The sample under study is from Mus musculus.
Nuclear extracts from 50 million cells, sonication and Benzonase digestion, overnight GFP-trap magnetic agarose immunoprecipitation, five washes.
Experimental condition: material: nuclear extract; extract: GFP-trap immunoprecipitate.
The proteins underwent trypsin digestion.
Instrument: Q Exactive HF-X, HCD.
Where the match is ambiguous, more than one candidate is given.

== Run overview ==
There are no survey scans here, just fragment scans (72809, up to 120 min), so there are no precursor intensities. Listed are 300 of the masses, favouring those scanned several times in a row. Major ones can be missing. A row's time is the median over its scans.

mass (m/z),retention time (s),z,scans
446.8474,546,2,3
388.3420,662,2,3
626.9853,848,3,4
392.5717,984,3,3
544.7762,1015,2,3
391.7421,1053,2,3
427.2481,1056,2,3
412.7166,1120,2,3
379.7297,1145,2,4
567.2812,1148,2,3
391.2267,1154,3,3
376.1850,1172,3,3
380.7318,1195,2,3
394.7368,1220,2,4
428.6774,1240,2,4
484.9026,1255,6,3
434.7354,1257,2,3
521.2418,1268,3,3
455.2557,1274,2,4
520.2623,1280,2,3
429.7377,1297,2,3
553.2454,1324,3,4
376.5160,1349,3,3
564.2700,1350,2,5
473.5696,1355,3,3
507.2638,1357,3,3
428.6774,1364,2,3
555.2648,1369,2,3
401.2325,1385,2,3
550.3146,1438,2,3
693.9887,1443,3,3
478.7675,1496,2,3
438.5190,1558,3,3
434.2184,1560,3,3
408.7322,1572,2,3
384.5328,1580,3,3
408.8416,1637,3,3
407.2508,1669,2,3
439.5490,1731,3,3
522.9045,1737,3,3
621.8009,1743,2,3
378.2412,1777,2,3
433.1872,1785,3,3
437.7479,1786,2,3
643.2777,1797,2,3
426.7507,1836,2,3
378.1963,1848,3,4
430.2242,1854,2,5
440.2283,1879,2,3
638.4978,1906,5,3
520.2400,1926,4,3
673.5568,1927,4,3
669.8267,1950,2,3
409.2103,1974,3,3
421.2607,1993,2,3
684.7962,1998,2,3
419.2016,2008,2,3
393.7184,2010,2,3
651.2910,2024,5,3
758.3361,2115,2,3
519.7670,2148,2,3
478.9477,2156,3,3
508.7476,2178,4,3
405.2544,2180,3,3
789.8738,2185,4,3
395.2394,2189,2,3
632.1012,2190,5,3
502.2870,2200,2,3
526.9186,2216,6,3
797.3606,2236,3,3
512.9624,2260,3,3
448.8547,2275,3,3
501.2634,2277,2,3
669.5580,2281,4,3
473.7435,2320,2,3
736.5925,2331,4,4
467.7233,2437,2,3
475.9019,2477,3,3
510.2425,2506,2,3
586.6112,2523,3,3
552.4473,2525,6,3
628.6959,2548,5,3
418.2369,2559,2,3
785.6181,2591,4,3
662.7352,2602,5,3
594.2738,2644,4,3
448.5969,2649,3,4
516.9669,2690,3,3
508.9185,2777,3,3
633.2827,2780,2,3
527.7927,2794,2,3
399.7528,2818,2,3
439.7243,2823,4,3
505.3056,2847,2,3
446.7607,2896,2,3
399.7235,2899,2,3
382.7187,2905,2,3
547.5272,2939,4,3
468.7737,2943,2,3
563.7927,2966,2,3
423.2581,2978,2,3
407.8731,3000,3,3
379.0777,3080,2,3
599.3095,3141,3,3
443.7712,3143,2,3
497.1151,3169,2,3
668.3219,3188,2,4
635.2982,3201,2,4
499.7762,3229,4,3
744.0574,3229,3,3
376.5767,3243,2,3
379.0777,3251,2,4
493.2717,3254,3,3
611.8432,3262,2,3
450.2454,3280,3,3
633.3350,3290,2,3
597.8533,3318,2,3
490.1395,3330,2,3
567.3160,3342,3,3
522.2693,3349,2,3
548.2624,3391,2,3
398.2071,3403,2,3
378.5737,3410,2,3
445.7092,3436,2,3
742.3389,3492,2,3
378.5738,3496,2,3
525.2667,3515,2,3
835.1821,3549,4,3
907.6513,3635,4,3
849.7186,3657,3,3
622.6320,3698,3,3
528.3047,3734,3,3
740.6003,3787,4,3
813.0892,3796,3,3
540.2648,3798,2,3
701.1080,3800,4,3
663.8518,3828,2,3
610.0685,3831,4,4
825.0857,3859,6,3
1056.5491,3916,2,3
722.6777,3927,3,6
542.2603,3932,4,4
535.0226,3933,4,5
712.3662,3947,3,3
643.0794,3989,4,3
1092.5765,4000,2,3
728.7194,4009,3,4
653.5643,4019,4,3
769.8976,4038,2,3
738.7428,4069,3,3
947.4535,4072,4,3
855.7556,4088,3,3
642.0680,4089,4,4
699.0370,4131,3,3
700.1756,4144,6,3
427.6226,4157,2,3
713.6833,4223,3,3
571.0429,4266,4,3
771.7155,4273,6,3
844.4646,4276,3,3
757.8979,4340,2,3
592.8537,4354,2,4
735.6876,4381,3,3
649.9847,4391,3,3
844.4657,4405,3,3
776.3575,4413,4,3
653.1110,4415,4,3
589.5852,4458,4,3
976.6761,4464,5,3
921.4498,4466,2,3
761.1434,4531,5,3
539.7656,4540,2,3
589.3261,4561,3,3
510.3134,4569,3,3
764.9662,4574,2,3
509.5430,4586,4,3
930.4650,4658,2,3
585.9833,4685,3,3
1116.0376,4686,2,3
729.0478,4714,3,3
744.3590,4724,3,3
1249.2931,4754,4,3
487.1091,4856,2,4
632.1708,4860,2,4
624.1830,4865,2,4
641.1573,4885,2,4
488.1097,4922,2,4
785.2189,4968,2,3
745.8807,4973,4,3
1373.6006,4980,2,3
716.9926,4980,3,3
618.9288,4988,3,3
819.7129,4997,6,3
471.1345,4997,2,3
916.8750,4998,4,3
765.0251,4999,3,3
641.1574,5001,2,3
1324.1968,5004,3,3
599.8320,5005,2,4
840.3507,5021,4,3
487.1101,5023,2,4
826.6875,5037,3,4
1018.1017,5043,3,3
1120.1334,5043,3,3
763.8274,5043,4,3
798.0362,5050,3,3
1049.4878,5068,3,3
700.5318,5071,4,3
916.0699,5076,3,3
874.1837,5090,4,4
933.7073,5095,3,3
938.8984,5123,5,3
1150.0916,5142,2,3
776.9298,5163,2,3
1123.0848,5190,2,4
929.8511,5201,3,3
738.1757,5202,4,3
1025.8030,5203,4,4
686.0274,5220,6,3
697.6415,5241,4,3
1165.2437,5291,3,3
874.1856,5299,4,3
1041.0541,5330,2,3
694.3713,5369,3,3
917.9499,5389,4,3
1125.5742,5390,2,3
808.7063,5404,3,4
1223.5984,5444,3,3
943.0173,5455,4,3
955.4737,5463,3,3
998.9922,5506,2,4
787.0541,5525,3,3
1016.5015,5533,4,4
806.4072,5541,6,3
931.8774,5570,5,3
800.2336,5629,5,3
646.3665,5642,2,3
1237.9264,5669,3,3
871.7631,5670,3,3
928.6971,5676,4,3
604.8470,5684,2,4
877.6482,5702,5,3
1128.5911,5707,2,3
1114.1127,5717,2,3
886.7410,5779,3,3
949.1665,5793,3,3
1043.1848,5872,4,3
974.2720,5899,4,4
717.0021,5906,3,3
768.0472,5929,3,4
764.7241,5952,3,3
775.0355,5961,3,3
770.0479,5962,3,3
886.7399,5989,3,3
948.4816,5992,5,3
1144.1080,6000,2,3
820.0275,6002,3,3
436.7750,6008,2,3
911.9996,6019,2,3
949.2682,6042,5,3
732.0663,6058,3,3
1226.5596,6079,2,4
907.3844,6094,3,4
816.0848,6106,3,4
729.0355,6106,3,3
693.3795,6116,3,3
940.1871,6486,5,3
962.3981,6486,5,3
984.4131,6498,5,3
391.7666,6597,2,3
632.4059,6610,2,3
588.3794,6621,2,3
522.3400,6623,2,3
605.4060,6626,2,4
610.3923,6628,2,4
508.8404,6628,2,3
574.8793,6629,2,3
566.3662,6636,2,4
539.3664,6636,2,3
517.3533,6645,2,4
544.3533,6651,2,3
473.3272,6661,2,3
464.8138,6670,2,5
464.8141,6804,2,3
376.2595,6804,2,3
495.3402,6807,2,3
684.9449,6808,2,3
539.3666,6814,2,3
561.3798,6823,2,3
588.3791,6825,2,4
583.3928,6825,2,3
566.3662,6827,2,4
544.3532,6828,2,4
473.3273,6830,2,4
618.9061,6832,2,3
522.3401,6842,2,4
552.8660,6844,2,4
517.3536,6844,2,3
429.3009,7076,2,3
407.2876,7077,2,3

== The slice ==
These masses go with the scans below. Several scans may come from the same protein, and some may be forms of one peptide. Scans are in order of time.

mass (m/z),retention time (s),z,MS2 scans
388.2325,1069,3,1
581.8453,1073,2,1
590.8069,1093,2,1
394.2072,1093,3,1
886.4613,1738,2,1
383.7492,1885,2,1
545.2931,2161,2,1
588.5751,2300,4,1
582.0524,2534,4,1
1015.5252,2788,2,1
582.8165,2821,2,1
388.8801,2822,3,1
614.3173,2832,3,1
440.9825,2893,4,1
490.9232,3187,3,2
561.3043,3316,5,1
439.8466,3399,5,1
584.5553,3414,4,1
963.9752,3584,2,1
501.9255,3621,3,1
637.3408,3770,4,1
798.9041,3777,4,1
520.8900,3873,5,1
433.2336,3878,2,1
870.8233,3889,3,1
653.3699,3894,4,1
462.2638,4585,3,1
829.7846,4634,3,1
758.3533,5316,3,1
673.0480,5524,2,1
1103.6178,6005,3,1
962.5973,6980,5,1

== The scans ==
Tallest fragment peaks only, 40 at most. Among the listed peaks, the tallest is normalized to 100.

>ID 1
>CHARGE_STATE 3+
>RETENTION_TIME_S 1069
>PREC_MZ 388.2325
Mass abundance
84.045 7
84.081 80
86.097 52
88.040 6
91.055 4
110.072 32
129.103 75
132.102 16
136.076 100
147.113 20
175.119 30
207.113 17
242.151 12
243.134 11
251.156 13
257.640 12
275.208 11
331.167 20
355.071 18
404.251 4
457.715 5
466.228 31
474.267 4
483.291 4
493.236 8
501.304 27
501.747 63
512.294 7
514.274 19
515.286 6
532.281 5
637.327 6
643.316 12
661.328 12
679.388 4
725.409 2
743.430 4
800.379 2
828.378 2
First choice: KYKELPEKK
Chance of being right: 0.99
Not ruled out: none
Source protein: Nucleolar transcription factor 1 (Ubtf, P25976)
Matched peaks: 136.076 [immonium Y]; 84.081 [immonium K-NH3]; 129.103 [y1-H2O]; 86.097 [immonium L/I]; 501.304 [y4]; 147.113 [y1]; 251.156 [y4++]; 242.151 [y4-H2O++]; 275.208 [y2]; 84.045 [immonium E-H2O]; 532.281 [b4-NH3]; 404.251 [y3]; 743.430 [y6]; 483.291 [y4-H2O]

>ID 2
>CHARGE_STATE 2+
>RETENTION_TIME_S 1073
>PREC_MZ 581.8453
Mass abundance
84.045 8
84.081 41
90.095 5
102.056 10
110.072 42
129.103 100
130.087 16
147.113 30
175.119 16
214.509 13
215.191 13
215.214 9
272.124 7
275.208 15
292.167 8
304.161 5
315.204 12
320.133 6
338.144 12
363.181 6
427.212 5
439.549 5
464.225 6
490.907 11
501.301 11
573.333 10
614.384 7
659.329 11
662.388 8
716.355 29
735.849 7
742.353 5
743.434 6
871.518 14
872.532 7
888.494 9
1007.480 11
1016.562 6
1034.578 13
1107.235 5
The same neutral mass as scan 1, at another charge and at about the same time. Recurring here: scan 1's y1, y2, y4 and y6.
First choice: KYKELPEKK
Chance of being right: 0.99
Not ruled out: none
Source protein: Nucleolar transcription factor 1 (Ubtf, P25976)
Matched peaks: 129.103 [y1-H2O]; 84.081 [immonium K-NH3]; 147.113 [y1]; 130.087 [y1-NH3]; 275.208 [y2]; 871.518 [y7]; 1034.578 [y8]; 501.301 [y4]; 102.056 [immonium E]; 573.333 [p-NH3++]; 888.494 [b7]; 84.045 [immonium E-H2O]; 292.167 [b2]; 662.388 [b5]; 614.384 [y5]; 743.434 [y6]; 1016.562 [b8]

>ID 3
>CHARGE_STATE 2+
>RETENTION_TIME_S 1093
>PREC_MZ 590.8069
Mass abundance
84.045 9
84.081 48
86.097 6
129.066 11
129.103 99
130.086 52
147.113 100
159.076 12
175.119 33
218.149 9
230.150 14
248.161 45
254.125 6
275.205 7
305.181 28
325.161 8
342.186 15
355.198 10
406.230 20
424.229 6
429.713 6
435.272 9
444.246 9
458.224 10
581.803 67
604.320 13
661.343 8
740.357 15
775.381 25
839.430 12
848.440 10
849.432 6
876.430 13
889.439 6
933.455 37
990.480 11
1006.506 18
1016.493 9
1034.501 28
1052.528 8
First choice: AGGRVYGNTGTK
Chance of being right: 0.99
Not ruled out: none
Source protein: Pre-mRNA 3'-end-processing factor FIP1 (Fip1l1, Q9D824)
Matched peaks: 147.113 [y1]; 129.103 [y1-H2O]; 581.803 [p-H2O++]; 130.086 [y1-NH3]; 84.081 [immonium K-NH3]; 248.161 [y2]; 933.455 [b10]; 305.181 [y3]; 1034.501 [b11]; 775.381 [b8]; 406.230 [y4]; 1006.506 [a11]; 740.357 [y7]; 342.186 [b4]; 230.150 [y2-H2O]; 876.430 [b9]; 604.320 [b6]; 159.076 [internal-TG]; 839.430 [y8]; 129.066 [b2]; 458.224 [b10-H2O++]; 848.440 [a9]; 1016.493 [b11-H2O]; 661.343 [b7]; 325.161 [b4-NH3]; 429.713 [b9-H2O++]; 424.229 [b5-NH3]

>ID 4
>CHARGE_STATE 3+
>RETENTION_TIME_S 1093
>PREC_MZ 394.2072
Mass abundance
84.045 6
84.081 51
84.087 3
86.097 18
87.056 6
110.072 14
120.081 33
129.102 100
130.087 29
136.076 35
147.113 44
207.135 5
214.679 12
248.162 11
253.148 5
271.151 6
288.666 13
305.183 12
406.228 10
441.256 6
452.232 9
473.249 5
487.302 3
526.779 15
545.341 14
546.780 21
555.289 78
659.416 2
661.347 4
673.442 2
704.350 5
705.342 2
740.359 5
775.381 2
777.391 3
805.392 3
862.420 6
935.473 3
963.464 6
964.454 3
Same neutral mass as scan 3, in a different charge state and at about the same time. Shared peaks include scan 3's b7, b8, y1, y2, y3, y4 and y7.
First choice: AGGRVYGNTGTK
Chance of being right: 0.99
Not ruled out: none
Source protein: Pre-mRNA 3'-end-processing factor FIP1 (Fip1l1, Q9D824)
Matched peaks: 129.102 [y1-H2O]; 555.289 [y11++]; 84.081 [immonium K-NH3]; 147.113 [y1]; 136.076 [immonium Y]; 130.087 [y1-NH3]; 546.780 [y11-NH3++]; 526.779 [y10++]; 305.183 [y3]; 248.162 [y2]; 406.228 [y4]; 441.256 [b5]; 87.056 [immonium N]; 271.151 [internal-GGR]; 740.359 [y7]; 661.347 [b7]; 775.381 [b8]

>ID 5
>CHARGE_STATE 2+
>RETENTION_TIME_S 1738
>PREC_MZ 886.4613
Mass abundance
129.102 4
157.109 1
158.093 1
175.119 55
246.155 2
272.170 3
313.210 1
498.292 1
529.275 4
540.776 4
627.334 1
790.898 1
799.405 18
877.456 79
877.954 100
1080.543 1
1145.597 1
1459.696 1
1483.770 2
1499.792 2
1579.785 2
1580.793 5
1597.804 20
First choice: RRANENSNIQVLSDR
Chance of being right: 0.90
Not ruled out: none
Source protein: Pre-mRNA 3'-end-processing factor FIP1 (Fip1l1, Q9D824)
Matched peaks: 877.954 [p-NH3++]; 877.456 [p-H2O++]; 175.119 [y1]; 1597.804 [b14]; 799.405 [b14++]; 1580.793 [b14-NH3]; 1579.785 [b14-H2O]; 1459.696 [y13]; 1145.597 [y10]; 158.093 [y1-NH3]; 627.334 [b5]; 157.109 [y1-H2O]; 313.210 [b2]; 498.292 [b4]; 790.898 [b14-NH3++]

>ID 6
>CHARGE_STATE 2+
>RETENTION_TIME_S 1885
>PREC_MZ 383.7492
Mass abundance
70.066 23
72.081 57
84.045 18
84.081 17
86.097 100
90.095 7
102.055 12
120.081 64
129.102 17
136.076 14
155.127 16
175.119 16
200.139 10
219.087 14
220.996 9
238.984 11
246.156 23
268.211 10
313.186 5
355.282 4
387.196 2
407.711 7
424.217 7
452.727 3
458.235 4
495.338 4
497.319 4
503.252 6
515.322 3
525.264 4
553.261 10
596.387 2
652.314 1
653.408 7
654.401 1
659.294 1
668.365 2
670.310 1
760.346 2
First choice: no confident match

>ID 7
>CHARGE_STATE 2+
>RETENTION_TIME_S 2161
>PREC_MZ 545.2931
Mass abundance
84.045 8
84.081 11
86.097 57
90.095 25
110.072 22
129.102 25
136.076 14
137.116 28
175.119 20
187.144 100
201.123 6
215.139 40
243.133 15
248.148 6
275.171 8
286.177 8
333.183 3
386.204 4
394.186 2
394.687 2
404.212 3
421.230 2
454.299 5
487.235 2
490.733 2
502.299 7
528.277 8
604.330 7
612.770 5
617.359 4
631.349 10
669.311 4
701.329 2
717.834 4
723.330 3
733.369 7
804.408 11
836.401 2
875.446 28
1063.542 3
First choice: TLAAESLEQK
Chance of being right: 0.99
Not ruled out: none
Source protein: Ras-responsive element-binding protein 1 (Rreb1, Q3UH06)
Matched peaks: 187.144 [a2]; 86.097 [immonium L/I]; 215.139 [b2]; 875.446 [y8]; 129.102 [y1-H2O]; 243.133 [internal-LE]; 84.081 [immonium K-NH3]; 804.408 [y7]; 84.045 [immonium E-H2O]; 286.177 [b3]; 275.171 [y2]; 733.369 [y6]; 604.330 [y5]; 201.123 [internal-SL]; 386.204 [y3-H2O]; 404.212 [y3]

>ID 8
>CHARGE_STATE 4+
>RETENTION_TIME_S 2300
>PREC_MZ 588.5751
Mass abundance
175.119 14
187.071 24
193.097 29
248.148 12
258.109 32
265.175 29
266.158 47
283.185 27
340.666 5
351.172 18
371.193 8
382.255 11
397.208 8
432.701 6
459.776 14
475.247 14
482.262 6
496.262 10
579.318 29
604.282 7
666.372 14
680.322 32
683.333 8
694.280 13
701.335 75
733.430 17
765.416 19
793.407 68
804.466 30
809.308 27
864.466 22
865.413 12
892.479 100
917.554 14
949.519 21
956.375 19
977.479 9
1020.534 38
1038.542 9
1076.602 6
First choice: MKEHRPALLPTQPSVVAHSPR
Chance of being right: 0.90
Not ruled out: none
Source protein: RNA-binding protein 33 (Rbm33, Q9CXK9)
Matched peaks: 949.519 [y9]; 666.372 [y6]; 175.119 [y1]; 496.262 [y4]; 1076.602 [b9]; 482.262 [b8++]

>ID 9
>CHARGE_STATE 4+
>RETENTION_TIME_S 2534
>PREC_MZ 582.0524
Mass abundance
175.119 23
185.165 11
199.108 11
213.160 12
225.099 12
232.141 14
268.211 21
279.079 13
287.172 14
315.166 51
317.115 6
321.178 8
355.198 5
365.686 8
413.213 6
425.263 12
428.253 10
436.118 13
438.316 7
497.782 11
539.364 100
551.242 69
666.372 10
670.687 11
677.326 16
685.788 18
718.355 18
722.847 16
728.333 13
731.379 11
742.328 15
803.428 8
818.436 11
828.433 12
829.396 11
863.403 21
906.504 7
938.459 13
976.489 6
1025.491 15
First choice: SDIPEKPKTPQQLWYTHEK
Chance of being right: 0.90
Not ruled out: none
Source protein: Nucleolar transcription factor 1 (Ubtf, P25976)
Matched peaks: 863.403 [y6]; 677.326 [y5]; 828.433 [y13++]; 670.687 [y16+++]; 976.489 [y7]; 413.213 [y3]

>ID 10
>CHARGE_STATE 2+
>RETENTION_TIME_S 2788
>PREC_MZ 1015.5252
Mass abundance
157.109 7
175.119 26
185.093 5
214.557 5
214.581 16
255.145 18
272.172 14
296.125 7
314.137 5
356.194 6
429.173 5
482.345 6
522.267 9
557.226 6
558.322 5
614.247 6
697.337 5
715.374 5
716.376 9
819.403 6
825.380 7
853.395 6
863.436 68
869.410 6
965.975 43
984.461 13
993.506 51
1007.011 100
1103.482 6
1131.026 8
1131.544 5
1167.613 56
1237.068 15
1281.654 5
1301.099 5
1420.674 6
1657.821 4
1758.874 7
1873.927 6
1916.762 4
First choice: RVLIQANQEDNFGTATPR
Chance of being right: 0.90
Not ruled out: none
Source protein: Nuclear pore complex protein Nup107 (Nup107, Q8BH74)
Matched peaks: 1007.011 [p-NH3++]; 863.436 [y8]; 1167.613 [b10]; 175.119 [y1]; 255.145 [y2-NH3]; 272.172 [y2]; 1758.874 [b16]; 157.109 [y1-H2O]; 356.194 [y3-NH3]; 482.345 [b4]; 1873.927 [y17]; 1281.654 [b11]; 1657.821 [b15]

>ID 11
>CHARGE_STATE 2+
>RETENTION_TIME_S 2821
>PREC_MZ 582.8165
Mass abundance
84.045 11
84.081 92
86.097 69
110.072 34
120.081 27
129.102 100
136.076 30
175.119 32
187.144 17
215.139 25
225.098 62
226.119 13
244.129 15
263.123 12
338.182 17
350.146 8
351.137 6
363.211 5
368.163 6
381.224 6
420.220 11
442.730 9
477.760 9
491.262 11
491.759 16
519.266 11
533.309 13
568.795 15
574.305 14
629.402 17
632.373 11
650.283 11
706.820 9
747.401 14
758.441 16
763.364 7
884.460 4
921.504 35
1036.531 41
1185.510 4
First choice: KDYEVELLR
Chance of being right: 0.99
Not ruled out: none
Source protein: Nucleolar transcription factor 1 (Ubtf, P25976)
Matched peaks: 84.081 [immonium K-NH3]; 86.097 [immonium L/I]; 1036.531 [y8]; 921.504 [y7]; 175.119 [y1]; 136.076 [immonium Y]; 629.402 [y5]; 758.441 [y6]; 244.129 [b2]; 574.305 [p-NH3++]; 226.119 [b2-H2O]; 84.045 [immonium E-H2O]

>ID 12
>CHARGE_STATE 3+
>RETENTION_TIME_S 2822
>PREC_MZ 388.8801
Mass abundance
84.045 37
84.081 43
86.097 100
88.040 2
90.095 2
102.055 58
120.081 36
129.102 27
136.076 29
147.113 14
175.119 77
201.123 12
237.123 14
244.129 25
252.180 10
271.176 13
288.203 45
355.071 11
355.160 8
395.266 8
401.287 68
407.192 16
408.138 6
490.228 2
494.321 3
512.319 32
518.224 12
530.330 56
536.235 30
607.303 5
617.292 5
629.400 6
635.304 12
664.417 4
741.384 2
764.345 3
The same neutral mass as scan 11, in a different charge state and at about the same time. Recurring here: scan 11's b2, y1 and y5.
First choice: KDYEVELLR
Chance of being right: 0.99
Not ruled out: none
Source protein: Nucleolar transcription factor 1 (Ubtf, P25976)
Matched peaks: 86.097 [immonium L/I]; 175.119 [y1]; 401.287 [y3]; 102.055 [immonium E]; 530.330 [y4]; 288.203 [y2]; 84.081 [immonium K-NH3]; 84.045 [immonium E-H2O]; 512.319 [y4-H2O]; 536.235 [b4]; 136.076 [immonium Y]; 244.129 [b2]; 407.192 [b3]; 271.176 [y2-NH3]; 518.224 [b4-H2O]; 635.304 [b5]; 629.400 [y5]; 408.138 [internal-DYE]; 617.292 [b5-H2O]; 764.345 [b6]; 88.040 [immonium D]

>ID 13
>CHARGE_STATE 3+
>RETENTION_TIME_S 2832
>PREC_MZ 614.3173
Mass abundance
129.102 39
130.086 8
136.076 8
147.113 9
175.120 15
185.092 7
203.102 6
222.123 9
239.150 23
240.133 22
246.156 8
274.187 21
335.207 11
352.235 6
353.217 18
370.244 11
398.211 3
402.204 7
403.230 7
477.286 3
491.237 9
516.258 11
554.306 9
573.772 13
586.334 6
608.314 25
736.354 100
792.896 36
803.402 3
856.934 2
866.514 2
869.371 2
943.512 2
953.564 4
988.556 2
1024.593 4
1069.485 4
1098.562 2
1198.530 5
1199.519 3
First choice: QKLPLDDLDREDEVR
Chance of being right: 0.99
Not ruled out: none
Source protein: Nuclear pore complex protein Nup107 (Nup107, Q8BH74)
Matched peaks: 736.354 [y12++]; 792.896 [y13++]; 608.314 [p-H2O+++]; 239.150 [b2-H2O]; 240.133 [b2-NH3]; 274.187 [y2]; 353.217 [b3-NH3]; 175.120 [y1]; 573.772 [y9++]; 370.244 [b3]; 516.258 [y8++]; 491.237 [y12+++]; 403.230 [y3]; 402.204 [y6++]; 352.235 [b3-H2O]; 803.402 [y6]

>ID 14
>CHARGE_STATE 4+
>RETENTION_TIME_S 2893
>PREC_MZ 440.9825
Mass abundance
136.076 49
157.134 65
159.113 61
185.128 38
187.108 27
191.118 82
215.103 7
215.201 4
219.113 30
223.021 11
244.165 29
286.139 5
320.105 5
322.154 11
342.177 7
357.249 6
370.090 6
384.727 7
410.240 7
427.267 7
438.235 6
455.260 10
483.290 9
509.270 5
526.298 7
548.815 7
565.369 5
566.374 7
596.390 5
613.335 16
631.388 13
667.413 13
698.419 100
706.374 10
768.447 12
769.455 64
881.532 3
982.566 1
First choice: SVYWENTLHSLKQR
Chance of being right: 0.99
Not ruled out: none
Source protein: Nuclear pore complex protein Nup107 (Nup107, Q8BH74)
Matched peaks: 159.113 [a2]; 136.076 [immonium Y]; 187.108 [b2]; 613.335 [y10++]; 631.388 [y5]; 768.447 [y6]; 706.374 [y11++]; 548.815 [y9++]; 384.727 [y6++]; 881.532 [y7]
Looks chimeric with: LAGGLNLPK (2+), giving 185.128 [b2]; 244.165 [y2]; 357.249 [y3]; 526.298 [b6]; 698.419 [y7]; 769.455 [y8]

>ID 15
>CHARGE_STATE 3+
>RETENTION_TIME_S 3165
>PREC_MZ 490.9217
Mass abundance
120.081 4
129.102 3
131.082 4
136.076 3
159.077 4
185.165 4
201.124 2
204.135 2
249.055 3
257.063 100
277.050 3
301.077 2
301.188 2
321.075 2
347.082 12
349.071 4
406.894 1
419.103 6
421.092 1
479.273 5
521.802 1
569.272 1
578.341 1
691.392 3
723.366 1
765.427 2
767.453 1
First choice: unassigned

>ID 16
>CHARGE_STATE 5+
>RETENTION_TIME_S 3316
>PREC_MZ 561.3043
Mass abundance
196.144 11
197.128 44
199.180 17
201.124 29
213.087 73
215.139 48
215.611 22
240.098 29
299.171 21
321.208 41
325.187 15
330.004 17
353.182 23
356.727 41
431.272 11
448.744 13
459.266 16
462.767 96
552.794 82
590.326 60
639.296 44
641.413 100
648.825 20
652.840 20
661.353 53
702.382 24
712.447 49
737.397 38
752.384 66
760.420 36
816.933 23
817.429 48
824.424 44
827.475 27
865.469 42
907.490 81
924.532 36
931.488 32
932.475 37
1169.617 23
First choice: QLLSHMGSTRPLVTELDPDAPIRQK
Chance of being right: 0.90
Not ruled out: none
Source protein: Nuclear pore complex protein Nup107 (Nup107, Q8BH74)
Matched peaks: 641.413 [y5]; 462.767 [y8++]; 907.490 [y8-NH3]; 213.087 [internal-DP]; 661.353 [b12++]; 712.447 [y6]; 817.429 [b15-NH3++]; 321.208 [y5++]; 356.727 [y6++]; 924.532 [y8]; 931.488 [b17-NH3++]; 201.124 [internal-LS]; 827.475 [y7]; 702.382 [b13-NH3++]; 816.933 [b15-H2O++]; 652.840 [b12-NH3++]; 431.272 [y3]

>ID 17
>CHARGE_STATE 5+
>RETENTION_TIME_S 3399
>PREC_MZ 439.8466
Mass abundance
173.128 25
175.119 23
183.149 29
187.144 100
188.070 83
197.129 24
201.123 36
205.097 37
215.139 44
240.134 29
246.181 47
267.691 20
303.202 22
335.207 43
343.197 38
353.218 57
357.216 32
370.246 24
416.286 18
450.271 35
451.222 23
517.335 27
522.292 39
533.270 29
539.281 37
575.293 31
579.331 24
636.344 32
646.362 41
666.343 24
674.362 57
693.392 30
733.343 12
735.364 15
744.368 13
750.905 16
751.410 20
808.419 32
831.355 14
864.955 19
Relative to scan 13, the neutral mass is about 354.27 Da heavier. The peaks in common include that scan's b3. Moved by the same mass, divided by the ion's charge: that scan's y6++ to 579.331 (y9++ here), y8++ to 693.392 (y11++ here), y9++ to 750.905 (y12++ here).
First choice: QKLPLDDLDREDEVRLLK
Chance of being right: 0.90
Not ruled out: none
Source protein: Nuclear pore complex protein Nup107 (Nup107, Q8BH74)
Matched peaks: 187.144 [y3++]; 353.218 [b3-NH3]; 539.281 [y13+++]; 450.271 [b4-NH3]; 808.419 [y13++]; 693.392 [y11++]; 240.134 [b2-NH3]; 579.331 [y9++]; 370.246 [b3]; 751.410 [y12++ iso1]; 864.955 [y14++]; 750.905 [y12++]

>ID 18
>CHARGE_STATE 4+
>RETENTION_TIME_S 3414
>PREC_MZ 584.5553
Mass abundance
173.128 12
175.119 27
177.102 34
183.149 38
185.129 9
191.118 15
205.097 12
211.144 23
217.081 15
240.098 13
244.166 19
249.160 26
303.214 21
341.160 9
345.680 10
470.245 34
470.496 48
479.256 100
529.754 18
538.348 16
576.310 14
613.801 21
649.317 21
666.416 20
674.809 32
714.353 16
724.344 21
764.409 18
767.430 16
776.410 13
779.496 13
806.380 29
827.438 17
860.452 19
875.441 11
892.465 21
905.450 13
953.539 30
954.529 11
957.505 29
First choice: NSNLRELPIAPSHVLEMSGNR isolated at M+1
Chance of being right: 0.90
Not ruled out: none
Source protein: RNA-binding protein 33 (Rbm33, Q9CXK9)
Matched peaks: 806.380 [y7]; 175.119 [y1]; 613.801 [y11++]; 649.317 [y12++]; 827.438 [b7]; 714.353 [b6]; 905.450 [y8]; 875.441 [y16++]

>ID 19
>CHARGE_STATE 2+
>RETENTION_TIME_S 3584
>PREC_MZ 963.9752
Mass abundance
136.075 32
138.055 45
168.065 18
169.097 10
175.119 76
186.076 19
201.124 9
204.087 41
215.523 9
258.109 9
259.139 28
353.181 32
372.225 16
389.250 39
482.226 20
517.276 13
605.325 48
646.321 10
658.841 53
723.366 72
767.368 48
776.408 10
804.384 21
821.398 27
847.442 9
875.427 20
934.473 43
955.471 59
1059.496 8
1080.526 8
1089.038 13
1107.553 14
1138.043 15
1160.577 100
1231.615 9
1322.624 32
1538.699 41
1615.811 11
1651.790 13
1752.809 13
First choice: [Gln->pyro-Glu]-QLQEERPELSESELTR
Chance of being right: 0.99
Not ruled out: none
Source protein: Nucleolar transcription factor 1 (Ubtf, P25976)
Matched peaks: 1160.577 [y10]; 175.119 [y1]; 723.366 [y12++]; 955.471 [p-NH3++]; 658.841 [y11++]; 767.368 [b6]; 605.325 [y5]; 1538.699 [b13]; 389.250 [y3]; 1322.624 [b11]; 353.181 [b3]; 259.139 [y2-NH3]; 821.398 [y7]; 482.226 [b4]; 372.225 [y3-NH3]; 1752.809 [b15]; 1651.790 [b14]; 201.124 [internal-LS]; 258.109 [internal-QE]

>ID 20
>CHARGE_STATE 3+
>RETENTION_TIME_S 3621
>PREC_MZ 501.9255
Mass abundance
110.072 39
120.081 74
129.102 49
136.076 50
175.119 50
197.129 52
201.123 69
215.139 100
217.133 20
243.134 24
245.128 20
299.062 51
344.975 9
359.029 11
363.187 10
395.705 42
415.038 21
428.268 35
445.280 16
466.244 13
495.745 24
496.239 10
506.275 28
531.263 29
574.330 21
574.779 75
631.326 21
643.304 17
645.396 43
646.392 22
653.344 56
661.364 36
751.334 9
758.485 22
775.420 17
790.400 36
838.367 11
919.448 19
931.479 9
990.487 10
First choice: EIISAAEHFSMIR
Chance of being right: 0.70
Not ruled out: EILSAAEHFSMIR (confidence 0.30)
Source protein: Mex3 RNA binding family member A (Mex3a, G3UYU0) (or a close relative)
Matched peaks under the best match: 215.139 [a2]; 574.779 [y10++]; 120.081 [immonium F]; 201.123 [internal-IS]; 653.344 [y5]; 175.119 [y1]; 395.705 [y6++]; 110.072 [immonium H]; 790.400 [y6]; 531.263 [y9++]; 506.275 [y4]; 243.134 [b2]; 495.745 [y8++]; 631.326 [y11++]; 245.128 [y4-NH3++]; 919.448 [y7]; 990.487 [y8]

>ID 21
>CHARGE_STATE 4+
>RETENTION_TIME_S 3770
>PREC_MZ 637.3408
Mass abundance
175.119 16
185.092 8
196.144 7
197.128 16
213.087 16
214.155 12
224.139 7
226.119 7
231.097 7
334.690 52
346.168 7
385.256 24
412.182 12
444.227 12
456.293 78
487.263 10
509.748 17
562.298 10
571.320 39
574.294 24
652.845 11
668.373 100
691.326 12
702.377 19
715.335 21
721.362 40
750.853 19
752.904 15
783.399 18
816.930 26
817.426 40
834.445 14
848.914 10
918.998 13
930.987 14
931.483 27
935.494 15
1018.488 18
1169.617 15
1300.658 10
Against scan 16, this peptide measures about 256.15 Da lighter. Shifted by that mass: scan 16's y3 to 175.119 (y1 here), y5 to 385.256 (y3 here), y6 to 456.293 (y4 here), y7 to 571.320 (y5 here), y8 to 668.373 (y6 here).
First choice: QLLSHMGSTRPLVTELDPDAPIR
Chance of being right: 0.90
Not ruled out: none
Source protein: Nuclear pore complex protein Nup107 (Nup107, Q8BH74)
Matched peaks: 668.373 [y6]; 456.293 [y4]; 334.690 [y6++]; 721.362 [b20+++]; 817.426 [b15-NH3++]; 571.320 [y5]; 931.483 [b17-NH3++]; 816.930 [b15-H2O++]; 385.256 [y3]; 783.399 [y7]; 213.087 [internal-DP]; 175.119 [y1]; 752.904 [b14-NH3++]; 930.987 [b17-H2O++]; 918.998 [y17++]; 214.155 [a2]; 652.845 [b12-NH3++]; 562.298 [b5-NH3]; 185.092 [internal-DP-CO]; 224.139 [b2-H2O]; 231.097 [internal-TE]

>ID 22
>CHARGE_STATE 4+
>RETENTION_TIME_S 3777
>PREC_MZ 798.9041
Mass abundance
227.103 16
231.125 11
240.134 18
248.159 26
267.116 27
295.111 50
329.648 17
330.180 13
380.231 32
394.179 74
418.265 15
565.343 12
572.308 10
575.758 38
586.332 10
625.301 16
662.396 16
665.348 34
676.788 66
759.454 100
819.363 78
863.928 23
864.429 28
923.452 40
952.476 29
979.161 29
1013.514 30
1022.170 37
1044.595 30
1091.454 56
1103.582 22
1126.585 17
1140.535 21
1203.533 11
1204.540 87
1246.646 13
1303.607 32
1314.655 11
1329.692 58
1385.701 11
First choice: KEYEEIMRDYIQKHPELNISEEGITK
Chance of being right: 0.90
Not ruled out: none
Source protein: Nucleolar transcription factor 1 (Ubtf, P25976)
Matched peaks: 1329.692 [y12]; 923.452 [b14-H2O++]; 1022.170 [y25+++]; 665.348 [y12++]; 979.161 [y24+++]; 864.429 [b13++ iso1]; 267.116 [b4-NH3++]; 248.159 [y2]; 863.928 [b13++]; 1103.582 [y10]; 240.134 [b2-H2O]; 1126.585 [y19-H2O++]; 418.265 [y4]; 1314.655 [b21-H2O++]
Looks chimeric with: DRDRDLYTDSDWVPPPPPVR (3+), giving 565.343 [y5]; 662.396 [y6]; 759.454 [y7]; 1044.595 [y9]

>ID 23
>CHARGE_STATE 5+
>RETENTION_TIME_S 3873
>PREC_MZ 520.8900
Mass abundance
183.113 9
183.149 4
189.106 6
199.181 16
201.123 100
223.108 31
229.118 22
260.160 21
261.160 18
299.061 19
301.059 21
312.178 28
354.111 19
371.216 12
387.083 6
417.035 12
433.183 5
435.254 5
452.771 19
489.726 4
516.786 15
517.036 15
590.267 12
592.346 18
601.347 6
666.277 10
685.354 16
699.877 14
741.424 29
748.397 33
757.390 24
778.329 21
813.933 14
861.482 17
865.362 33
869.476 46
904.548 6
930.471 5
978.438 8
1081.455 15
First choice: FRTLTELILDAQEHVKNPYKGK
Chance of being right: 0.90
Not ruled out: none
Source protein: Nucleolar transcription factor 1 (Ubtf, P25976)
Matched peaks: 748.397 [b6]; 757.390 [y13++]; 592.346 [y5]; 861.482 [b7]; 813.933 [y14++]; 699.877 [y12++]; 601.347 [b5-H2O]

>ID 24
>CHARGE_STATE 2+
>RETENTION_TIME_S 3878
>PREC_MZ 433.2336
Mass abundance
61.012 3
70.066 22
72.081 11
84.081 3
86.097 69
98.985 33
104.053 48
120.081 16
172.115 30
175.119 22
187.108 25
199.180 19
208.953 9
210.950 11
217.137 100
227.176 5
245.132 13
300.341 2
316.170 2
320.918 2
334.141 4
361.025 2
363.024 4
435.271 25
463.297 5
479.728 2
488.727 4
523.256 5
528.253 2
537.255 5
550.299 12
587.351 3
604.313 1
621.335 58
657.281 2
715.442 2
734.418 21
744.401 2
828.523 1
First choice: MLADFLR
Chance of being right: 0.99
Not ruled out: none
Source protein: Regulation of nuclear pre-mRNA domain-containing protein 1A (Rprd1a, Q8VDS4)
Matched peaks: 217.137 [a2]; 86.097 [immonium L/I]; 621.335 [y5]; 104.053 [immonium M]; 435.271 [y3]; 175.119 [y1]; 734.418 [y6]; 120.081 [immonium F]; 245.132 [b2]; 550.299 [y4]; 334.141 [internal-ADF]; 316.170 [b3]; 604.313 [y5-NH3]

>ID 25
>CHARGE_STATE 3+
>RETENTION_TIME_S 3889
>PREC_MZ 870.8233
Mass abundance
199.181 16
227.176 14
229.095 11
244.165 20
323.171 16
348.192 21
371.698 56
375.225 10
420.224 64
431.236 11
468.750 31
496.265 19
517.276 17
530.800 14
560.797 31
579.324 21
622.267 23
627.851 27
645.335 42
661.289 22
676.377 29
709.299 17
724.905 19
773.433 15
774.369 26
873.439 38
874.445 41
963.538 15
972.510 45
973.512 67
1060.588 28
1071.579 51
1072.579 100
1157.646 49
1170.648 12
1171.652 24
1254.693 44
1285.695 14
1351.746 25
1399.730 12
First choice: LIPPPQPQPPPPPPPPPPQQQPIR
Chance of being right: 0.90
Not ruled out: none
Source protein: RNA-binding protein 33 (Rbm33, Q9CXK9)
Matched peaks: 420.224 [internal-PPPQ]; 1157.646 [y10]; 1254.693 [y11]; 645.335 [internal-PPPQPQ]; 676.377 [y12++]; 1060.588 [y9]; 627.851 [y11++]; 1351.746 [y12]; 579.324 [y10++]; 724.905 [y13++]; 517.276 [internal-PPPQP]; 199.181 [a2]; 323.171 [internal-PPQ]; 773.433 [y14++]; 963.538 [y8]; 227.176 [b2]; 530.800 [y9++]

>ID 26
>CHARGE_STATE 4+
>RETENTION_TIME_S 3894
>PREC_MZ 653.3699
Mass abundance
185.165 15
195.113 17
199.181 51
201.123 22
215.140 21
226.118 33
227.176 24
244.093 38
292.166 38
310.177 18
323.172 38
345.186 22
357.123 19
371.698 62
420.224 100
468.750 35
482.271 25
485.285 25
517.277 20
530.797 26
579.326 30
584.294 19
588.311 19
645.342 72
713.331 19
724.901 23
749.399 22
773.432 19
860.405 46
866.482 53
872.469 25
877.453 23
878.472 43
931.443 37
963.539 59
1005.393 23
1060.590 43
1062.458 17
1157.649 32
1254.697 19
The same neutral mass as scan 25, in a different charge state and at about the same time. The peaks in common include scan 25's y8, y9, y9++, y10, y10++, y11, y13++ and y14++.
First choice: LIPPPQPQPPPPPPPPPPQQQPIR
Chance of being right: 0.90
Not ruled out: none
Source protein: RNA-binding protein 33 (Rbm33, Q9CXK9)
Matched peaks: 420.224 [internal-PPPQ]; 963.539 [y8]; 866.482 [y7]; 199.181 [a2]; 1060.590 [y9]; 292.166 [internal-PPP]; 323.172 [internal-PPQ]; 1157.649 [y10]; 579.326 [y10++]; 530.797 [y9++]; 482.271 [y8++]; 227.176 [b2]; 724.901 [y13++]; 517.277 [internal-PPPQP]; 773.432 [y14++]; 1254.697 [y11]

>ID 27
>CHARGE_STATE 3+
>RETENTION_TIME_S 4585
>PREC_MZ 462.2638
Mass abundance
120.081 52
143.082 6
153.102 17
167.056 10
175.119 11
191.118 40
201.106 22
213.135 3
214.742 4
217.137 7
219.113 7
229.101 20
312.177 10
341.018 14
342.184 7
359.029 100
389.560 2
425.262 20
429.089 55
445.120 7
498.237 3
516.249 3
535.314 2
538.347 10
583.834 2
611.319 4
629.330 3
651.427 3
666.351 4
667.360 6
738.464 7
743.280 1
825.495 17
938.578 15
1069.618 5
First choice: AFPMLSSLILHR
Chance of being right: 0.99
Not ruled out: none
Source protein: Ras-responsive element-binding protein 1 (Rreb1, Q3UH06)
Matched peaks: 120.081 [immonium F]; 191.118 [a2]; 201.106 [internal-PM-CO]; 425.262 [y3]; 229.101 [internal-PM]; 825.495 [y7]; 938.578 [y8]; 175.119 [y1]; 538.347 [y4]; 312.177 [y2]; 219.113 [b2]; 738.464 [y6]; 342.184 [internal-PML]; 1069.618 [y9]; 651.427 [y5]; 516.249 [internal-PMLSS]; 213.135 [y3++]; 629.330 [internal-PMLSSL]; 389.560 [y10+++]; 535.314 [y9++]; 583.834 [y10++]

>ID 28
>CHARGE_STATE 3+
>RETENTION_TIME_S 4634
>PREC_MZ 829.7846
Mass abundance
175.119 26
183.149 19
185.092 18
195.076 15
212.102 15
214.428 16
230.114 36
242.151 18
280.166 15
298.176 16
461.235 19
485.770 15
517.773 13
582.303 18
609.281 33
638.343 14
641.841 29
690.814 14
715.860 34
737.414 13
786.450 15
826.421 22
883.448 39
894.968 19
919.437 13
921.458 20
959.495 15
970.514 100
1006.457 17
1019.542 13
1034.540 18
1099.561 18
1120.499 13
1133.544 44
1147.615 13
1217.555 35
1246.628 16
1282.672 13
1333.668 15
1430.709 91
First choice: GREPGAGPGAALLQLEPSGPPALGFK
Chance of being right: 0.90
Not ruled out: none
Source protein: Homeobox protein Hox-C12 (Hoxc12, Q8K5B8)
Matched peaks: 921.458 [b11]; 461.235 [b11++]; 1099.561 [y11]; 1034.540 [b12]; 786.450 [y8]; 485.770 [y10++]; 212.102 [b4-NH3++]; 638.343 [b14++]; 517.773 [b12++]; 1147.615 [b13]
Looks chimeric with: TQPSLYSGPFPFYR (2+), giving 175.119 [y1]; 230.114 [b2]; 582.303 [y4]; 826.421 [y6]; 883.448 [y7]; 1133.544 [y9]; 1246.628 [y10]; 1430.709 [y12]

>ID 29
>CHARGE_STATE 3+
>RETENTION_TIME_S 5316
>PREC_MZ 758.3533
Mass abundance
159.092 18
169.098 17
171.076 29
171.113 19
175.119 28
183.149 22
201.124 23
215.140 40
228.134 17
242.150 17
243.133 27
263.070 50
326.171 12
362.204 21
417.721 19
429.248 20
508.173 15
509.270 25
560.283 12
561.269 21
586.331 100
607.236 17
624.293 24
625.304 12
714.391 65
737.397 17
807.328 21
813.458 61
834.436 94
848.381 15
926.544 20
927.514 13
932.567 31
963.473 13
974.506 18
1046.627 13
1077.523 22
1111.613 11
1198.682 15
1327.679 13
First choice: LEPASSFAMDFNEPLDFSQK
Chance of being right: 0.90
Not ruled out: none
Source protein: Ras-responsive element-binding protein 1 (Rreb1, Q3UH06)
Matched peaks: 834.436 [y7]; 215.140 [a2]; 243.133 [b2]; 509.270 [y4]; 624.293 [y5]; 1077.523 [y9]; 561.269 [internal-PASSFA]; 362.204 [y3]; 417.721 [y7++]; 737.397 [y6]; 963.473 [y8]; 326.171 [internal-PLD]

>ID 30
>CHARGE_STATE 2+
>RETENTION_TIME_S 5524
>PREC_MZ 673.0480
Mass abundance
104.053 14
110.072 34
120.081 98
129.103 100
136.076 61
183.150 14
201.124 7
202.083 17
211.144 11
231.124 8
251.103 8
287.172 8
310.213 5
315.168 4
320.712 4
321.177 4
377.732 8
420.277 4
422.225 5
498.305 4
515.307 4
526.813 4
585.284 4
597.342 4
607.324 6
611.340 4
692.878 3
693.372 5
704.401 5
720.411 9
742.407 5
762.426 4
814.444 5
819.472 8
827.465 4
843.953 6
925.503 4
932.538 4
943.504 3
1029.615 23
First choice: no peptide assigned
Part of the spectrum fits: SGGLPLVLSMLTR (2+), giving 202.083 [b3]; 315.168 [b4]; 607.324 [y5]; 720.411 [y6]; 819.472 [y7]; 1029.615 [y9]

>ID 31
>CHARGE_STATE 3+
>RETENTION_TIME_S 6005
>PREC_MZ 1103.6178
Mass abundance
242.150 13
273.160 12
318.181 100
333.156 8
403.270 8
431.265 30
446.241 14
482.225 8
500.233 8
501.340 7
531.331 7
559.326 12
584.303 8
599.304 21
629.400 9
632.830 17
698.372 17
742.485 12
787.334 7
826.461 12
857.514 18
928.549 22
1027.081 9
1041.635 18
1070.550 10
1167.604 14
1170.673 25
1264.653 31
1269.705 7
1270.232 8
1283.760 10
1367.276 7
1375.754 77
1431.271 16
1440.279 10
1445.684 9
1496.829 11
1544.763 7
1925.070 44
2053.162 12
First choice: GFIIQPDSSIVVKPISGESAIELADIQQILK
Chance of being right: 0.90
Not ruled out: none
Source protein: Ras-responsive element-binding protein 1 (Rreb1, Q3UH06)
Matched peaks: 318.181 [b3]; 1375.754 [y26++]; 1925.070 [y18]; 431.265 [b4]; 1170.673 [y10]; 928.549 [y8]; 599.304 [internal-PDSSIV]; 1041.635 [y9]; 857.514 [y7]; 1431.271 [y27-NH3++]; 242.150 [internal-IQ]; 742.485 [y6]; 2053.162 [y19]; 559.326 [b5]; 1283.760 [y11]; 1027.081 [y19++]; 629.400 [y5]; 403.270 [a4]; 500.233 [internal-PDSSI]; 1367.276 [y26-NH3++]; 501.340 [y4]; 531.331 [a5]

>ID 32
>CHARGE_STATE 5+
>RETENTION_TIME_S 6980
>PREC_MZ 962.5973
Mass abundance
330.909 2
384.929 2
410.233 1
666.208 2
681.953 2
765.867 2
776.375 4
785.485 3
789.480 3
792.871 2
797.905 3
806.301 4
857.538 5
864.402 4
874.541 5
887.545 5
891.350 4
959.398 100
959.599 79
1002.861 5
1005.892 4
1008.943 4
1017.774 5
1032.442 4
First choice: unknown

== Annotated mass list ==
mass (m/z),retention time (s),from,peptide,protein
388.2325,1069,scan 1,KYKELPEKK,Ubtf
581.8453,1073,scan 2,KYKELPEKK,Ubtf
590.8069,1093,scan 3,AGGRVYGNTGTK,Fip1l1
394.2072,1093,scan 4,AGGRVYGNTGTK,Fip1l1
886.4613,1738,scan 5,RRANENSNIQVLSDR,Fip1l1
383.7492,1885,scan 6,no label,-
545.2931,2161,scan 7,TLAAESLEQK,Rreb1
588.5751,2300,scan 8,MKEHRPALLPTQPSVVAHSPR,Rbm33
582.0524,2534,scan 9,SDIPEKPKTPQQLWYTHEK,Ubtf
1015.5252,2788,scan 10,RVLIQANQEDNFGTATPR,Nup107
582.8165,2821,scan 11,KDYEVELLR,Ubtf
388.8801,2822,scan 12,KDYEVELLR,Ubtf
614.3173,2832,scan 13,QKLPLDDLDREDEVR,Nup107
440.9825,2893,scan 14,SVYWENTLHSLKQR,Nup107
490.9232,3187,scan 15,no label,-
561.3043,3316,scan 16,QLLSHMGSTRPLVTELDPDAPIRQK,Nup107
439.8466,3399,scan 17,QKLPLDDLDREDEVRLLK,Nup107
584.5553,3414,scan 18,NSNLRELPIAPSHVLEMSGNR isolated at M+1,Rbm33
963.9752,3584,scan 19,[Gln->pyro-Glu]-QLQEERPELSESELTR,Ubtf
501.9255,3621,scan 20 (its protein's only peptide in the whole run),EIISAAEHFSMIR (I or L uncertain),Mex3a (or a close relative) (rests on one peptide)
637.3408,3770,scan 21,QLLSHMGSTRPLVTELDPDAPIR,Nup107
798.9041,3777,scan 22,KEYEEIMRDYIQKHPELNISEEGITK,Ubtf
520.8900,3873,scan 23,FRTLTELILDAQEHVKNPYKGK,Ubtf
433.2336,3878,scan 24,MLADFLR,Rprd1a
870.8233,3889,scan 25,LIPPPQPQPPPPPPPPPPQQQPIR,Rbm33
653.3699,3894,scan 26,LIPPPQPQPPPPPPPPPPQQQPIR,Rbm33
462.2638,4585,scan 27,AFPMLSSLILHR,Rreb1
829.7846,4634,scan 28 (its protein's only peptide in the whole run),GREPGAGPGAALLQLEPSGPPALGFK,Hoxc12 (rests on one peptide)
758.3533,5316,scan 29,LEPASSFAMDFNEPLDFSQK,Rreb1
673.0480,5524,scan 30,no label,-
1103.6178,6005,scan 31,GFIIQPDSSIVVKPISGESAIELADIQQILK,Rreb1
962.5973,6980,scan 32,no label,-

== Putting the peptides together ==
- Scans 1, 2, 9, 11, 12, 19, 22 and 23: 6 peptides of Nucleolar transcription factor 1 (Ubtf, P25976). These scans cover residues 82-103, 149-157, 193-211, 254-279, 352-360 and 424-439 of its 765 residues.
- Scans 3, 4 and 5: 2 peptides of Pre-mRNA 3'-end-processing factor FIP1 (Fip1l1, Q9D824). These scans cover residues 123-134 and 306-320 of its 581 residues.
- Scans 7, 27, 29 and 31: 4 peptides of Ras-responsive element-binding protein 1 (Rreb1, Q3UH06). These scans cover residues 322-333, 350-359, 443-473 and 884-903 of its 1700 residues.
- Scans 8, 18, 25 and 26: 3 peptides of RNA-binding protein 33 (Rbm33, Q9CXK9). These scans cover residues 339-383 and 756-776 of its 1231 residues.
- Scans 10, 13, 14, 16, 17 and 21: 6 peptides of Nuclear pore complex protein Nup107 (Nup107, Q8BH74). These scans cover residues 31-48 and 295-349 of its 926 residues.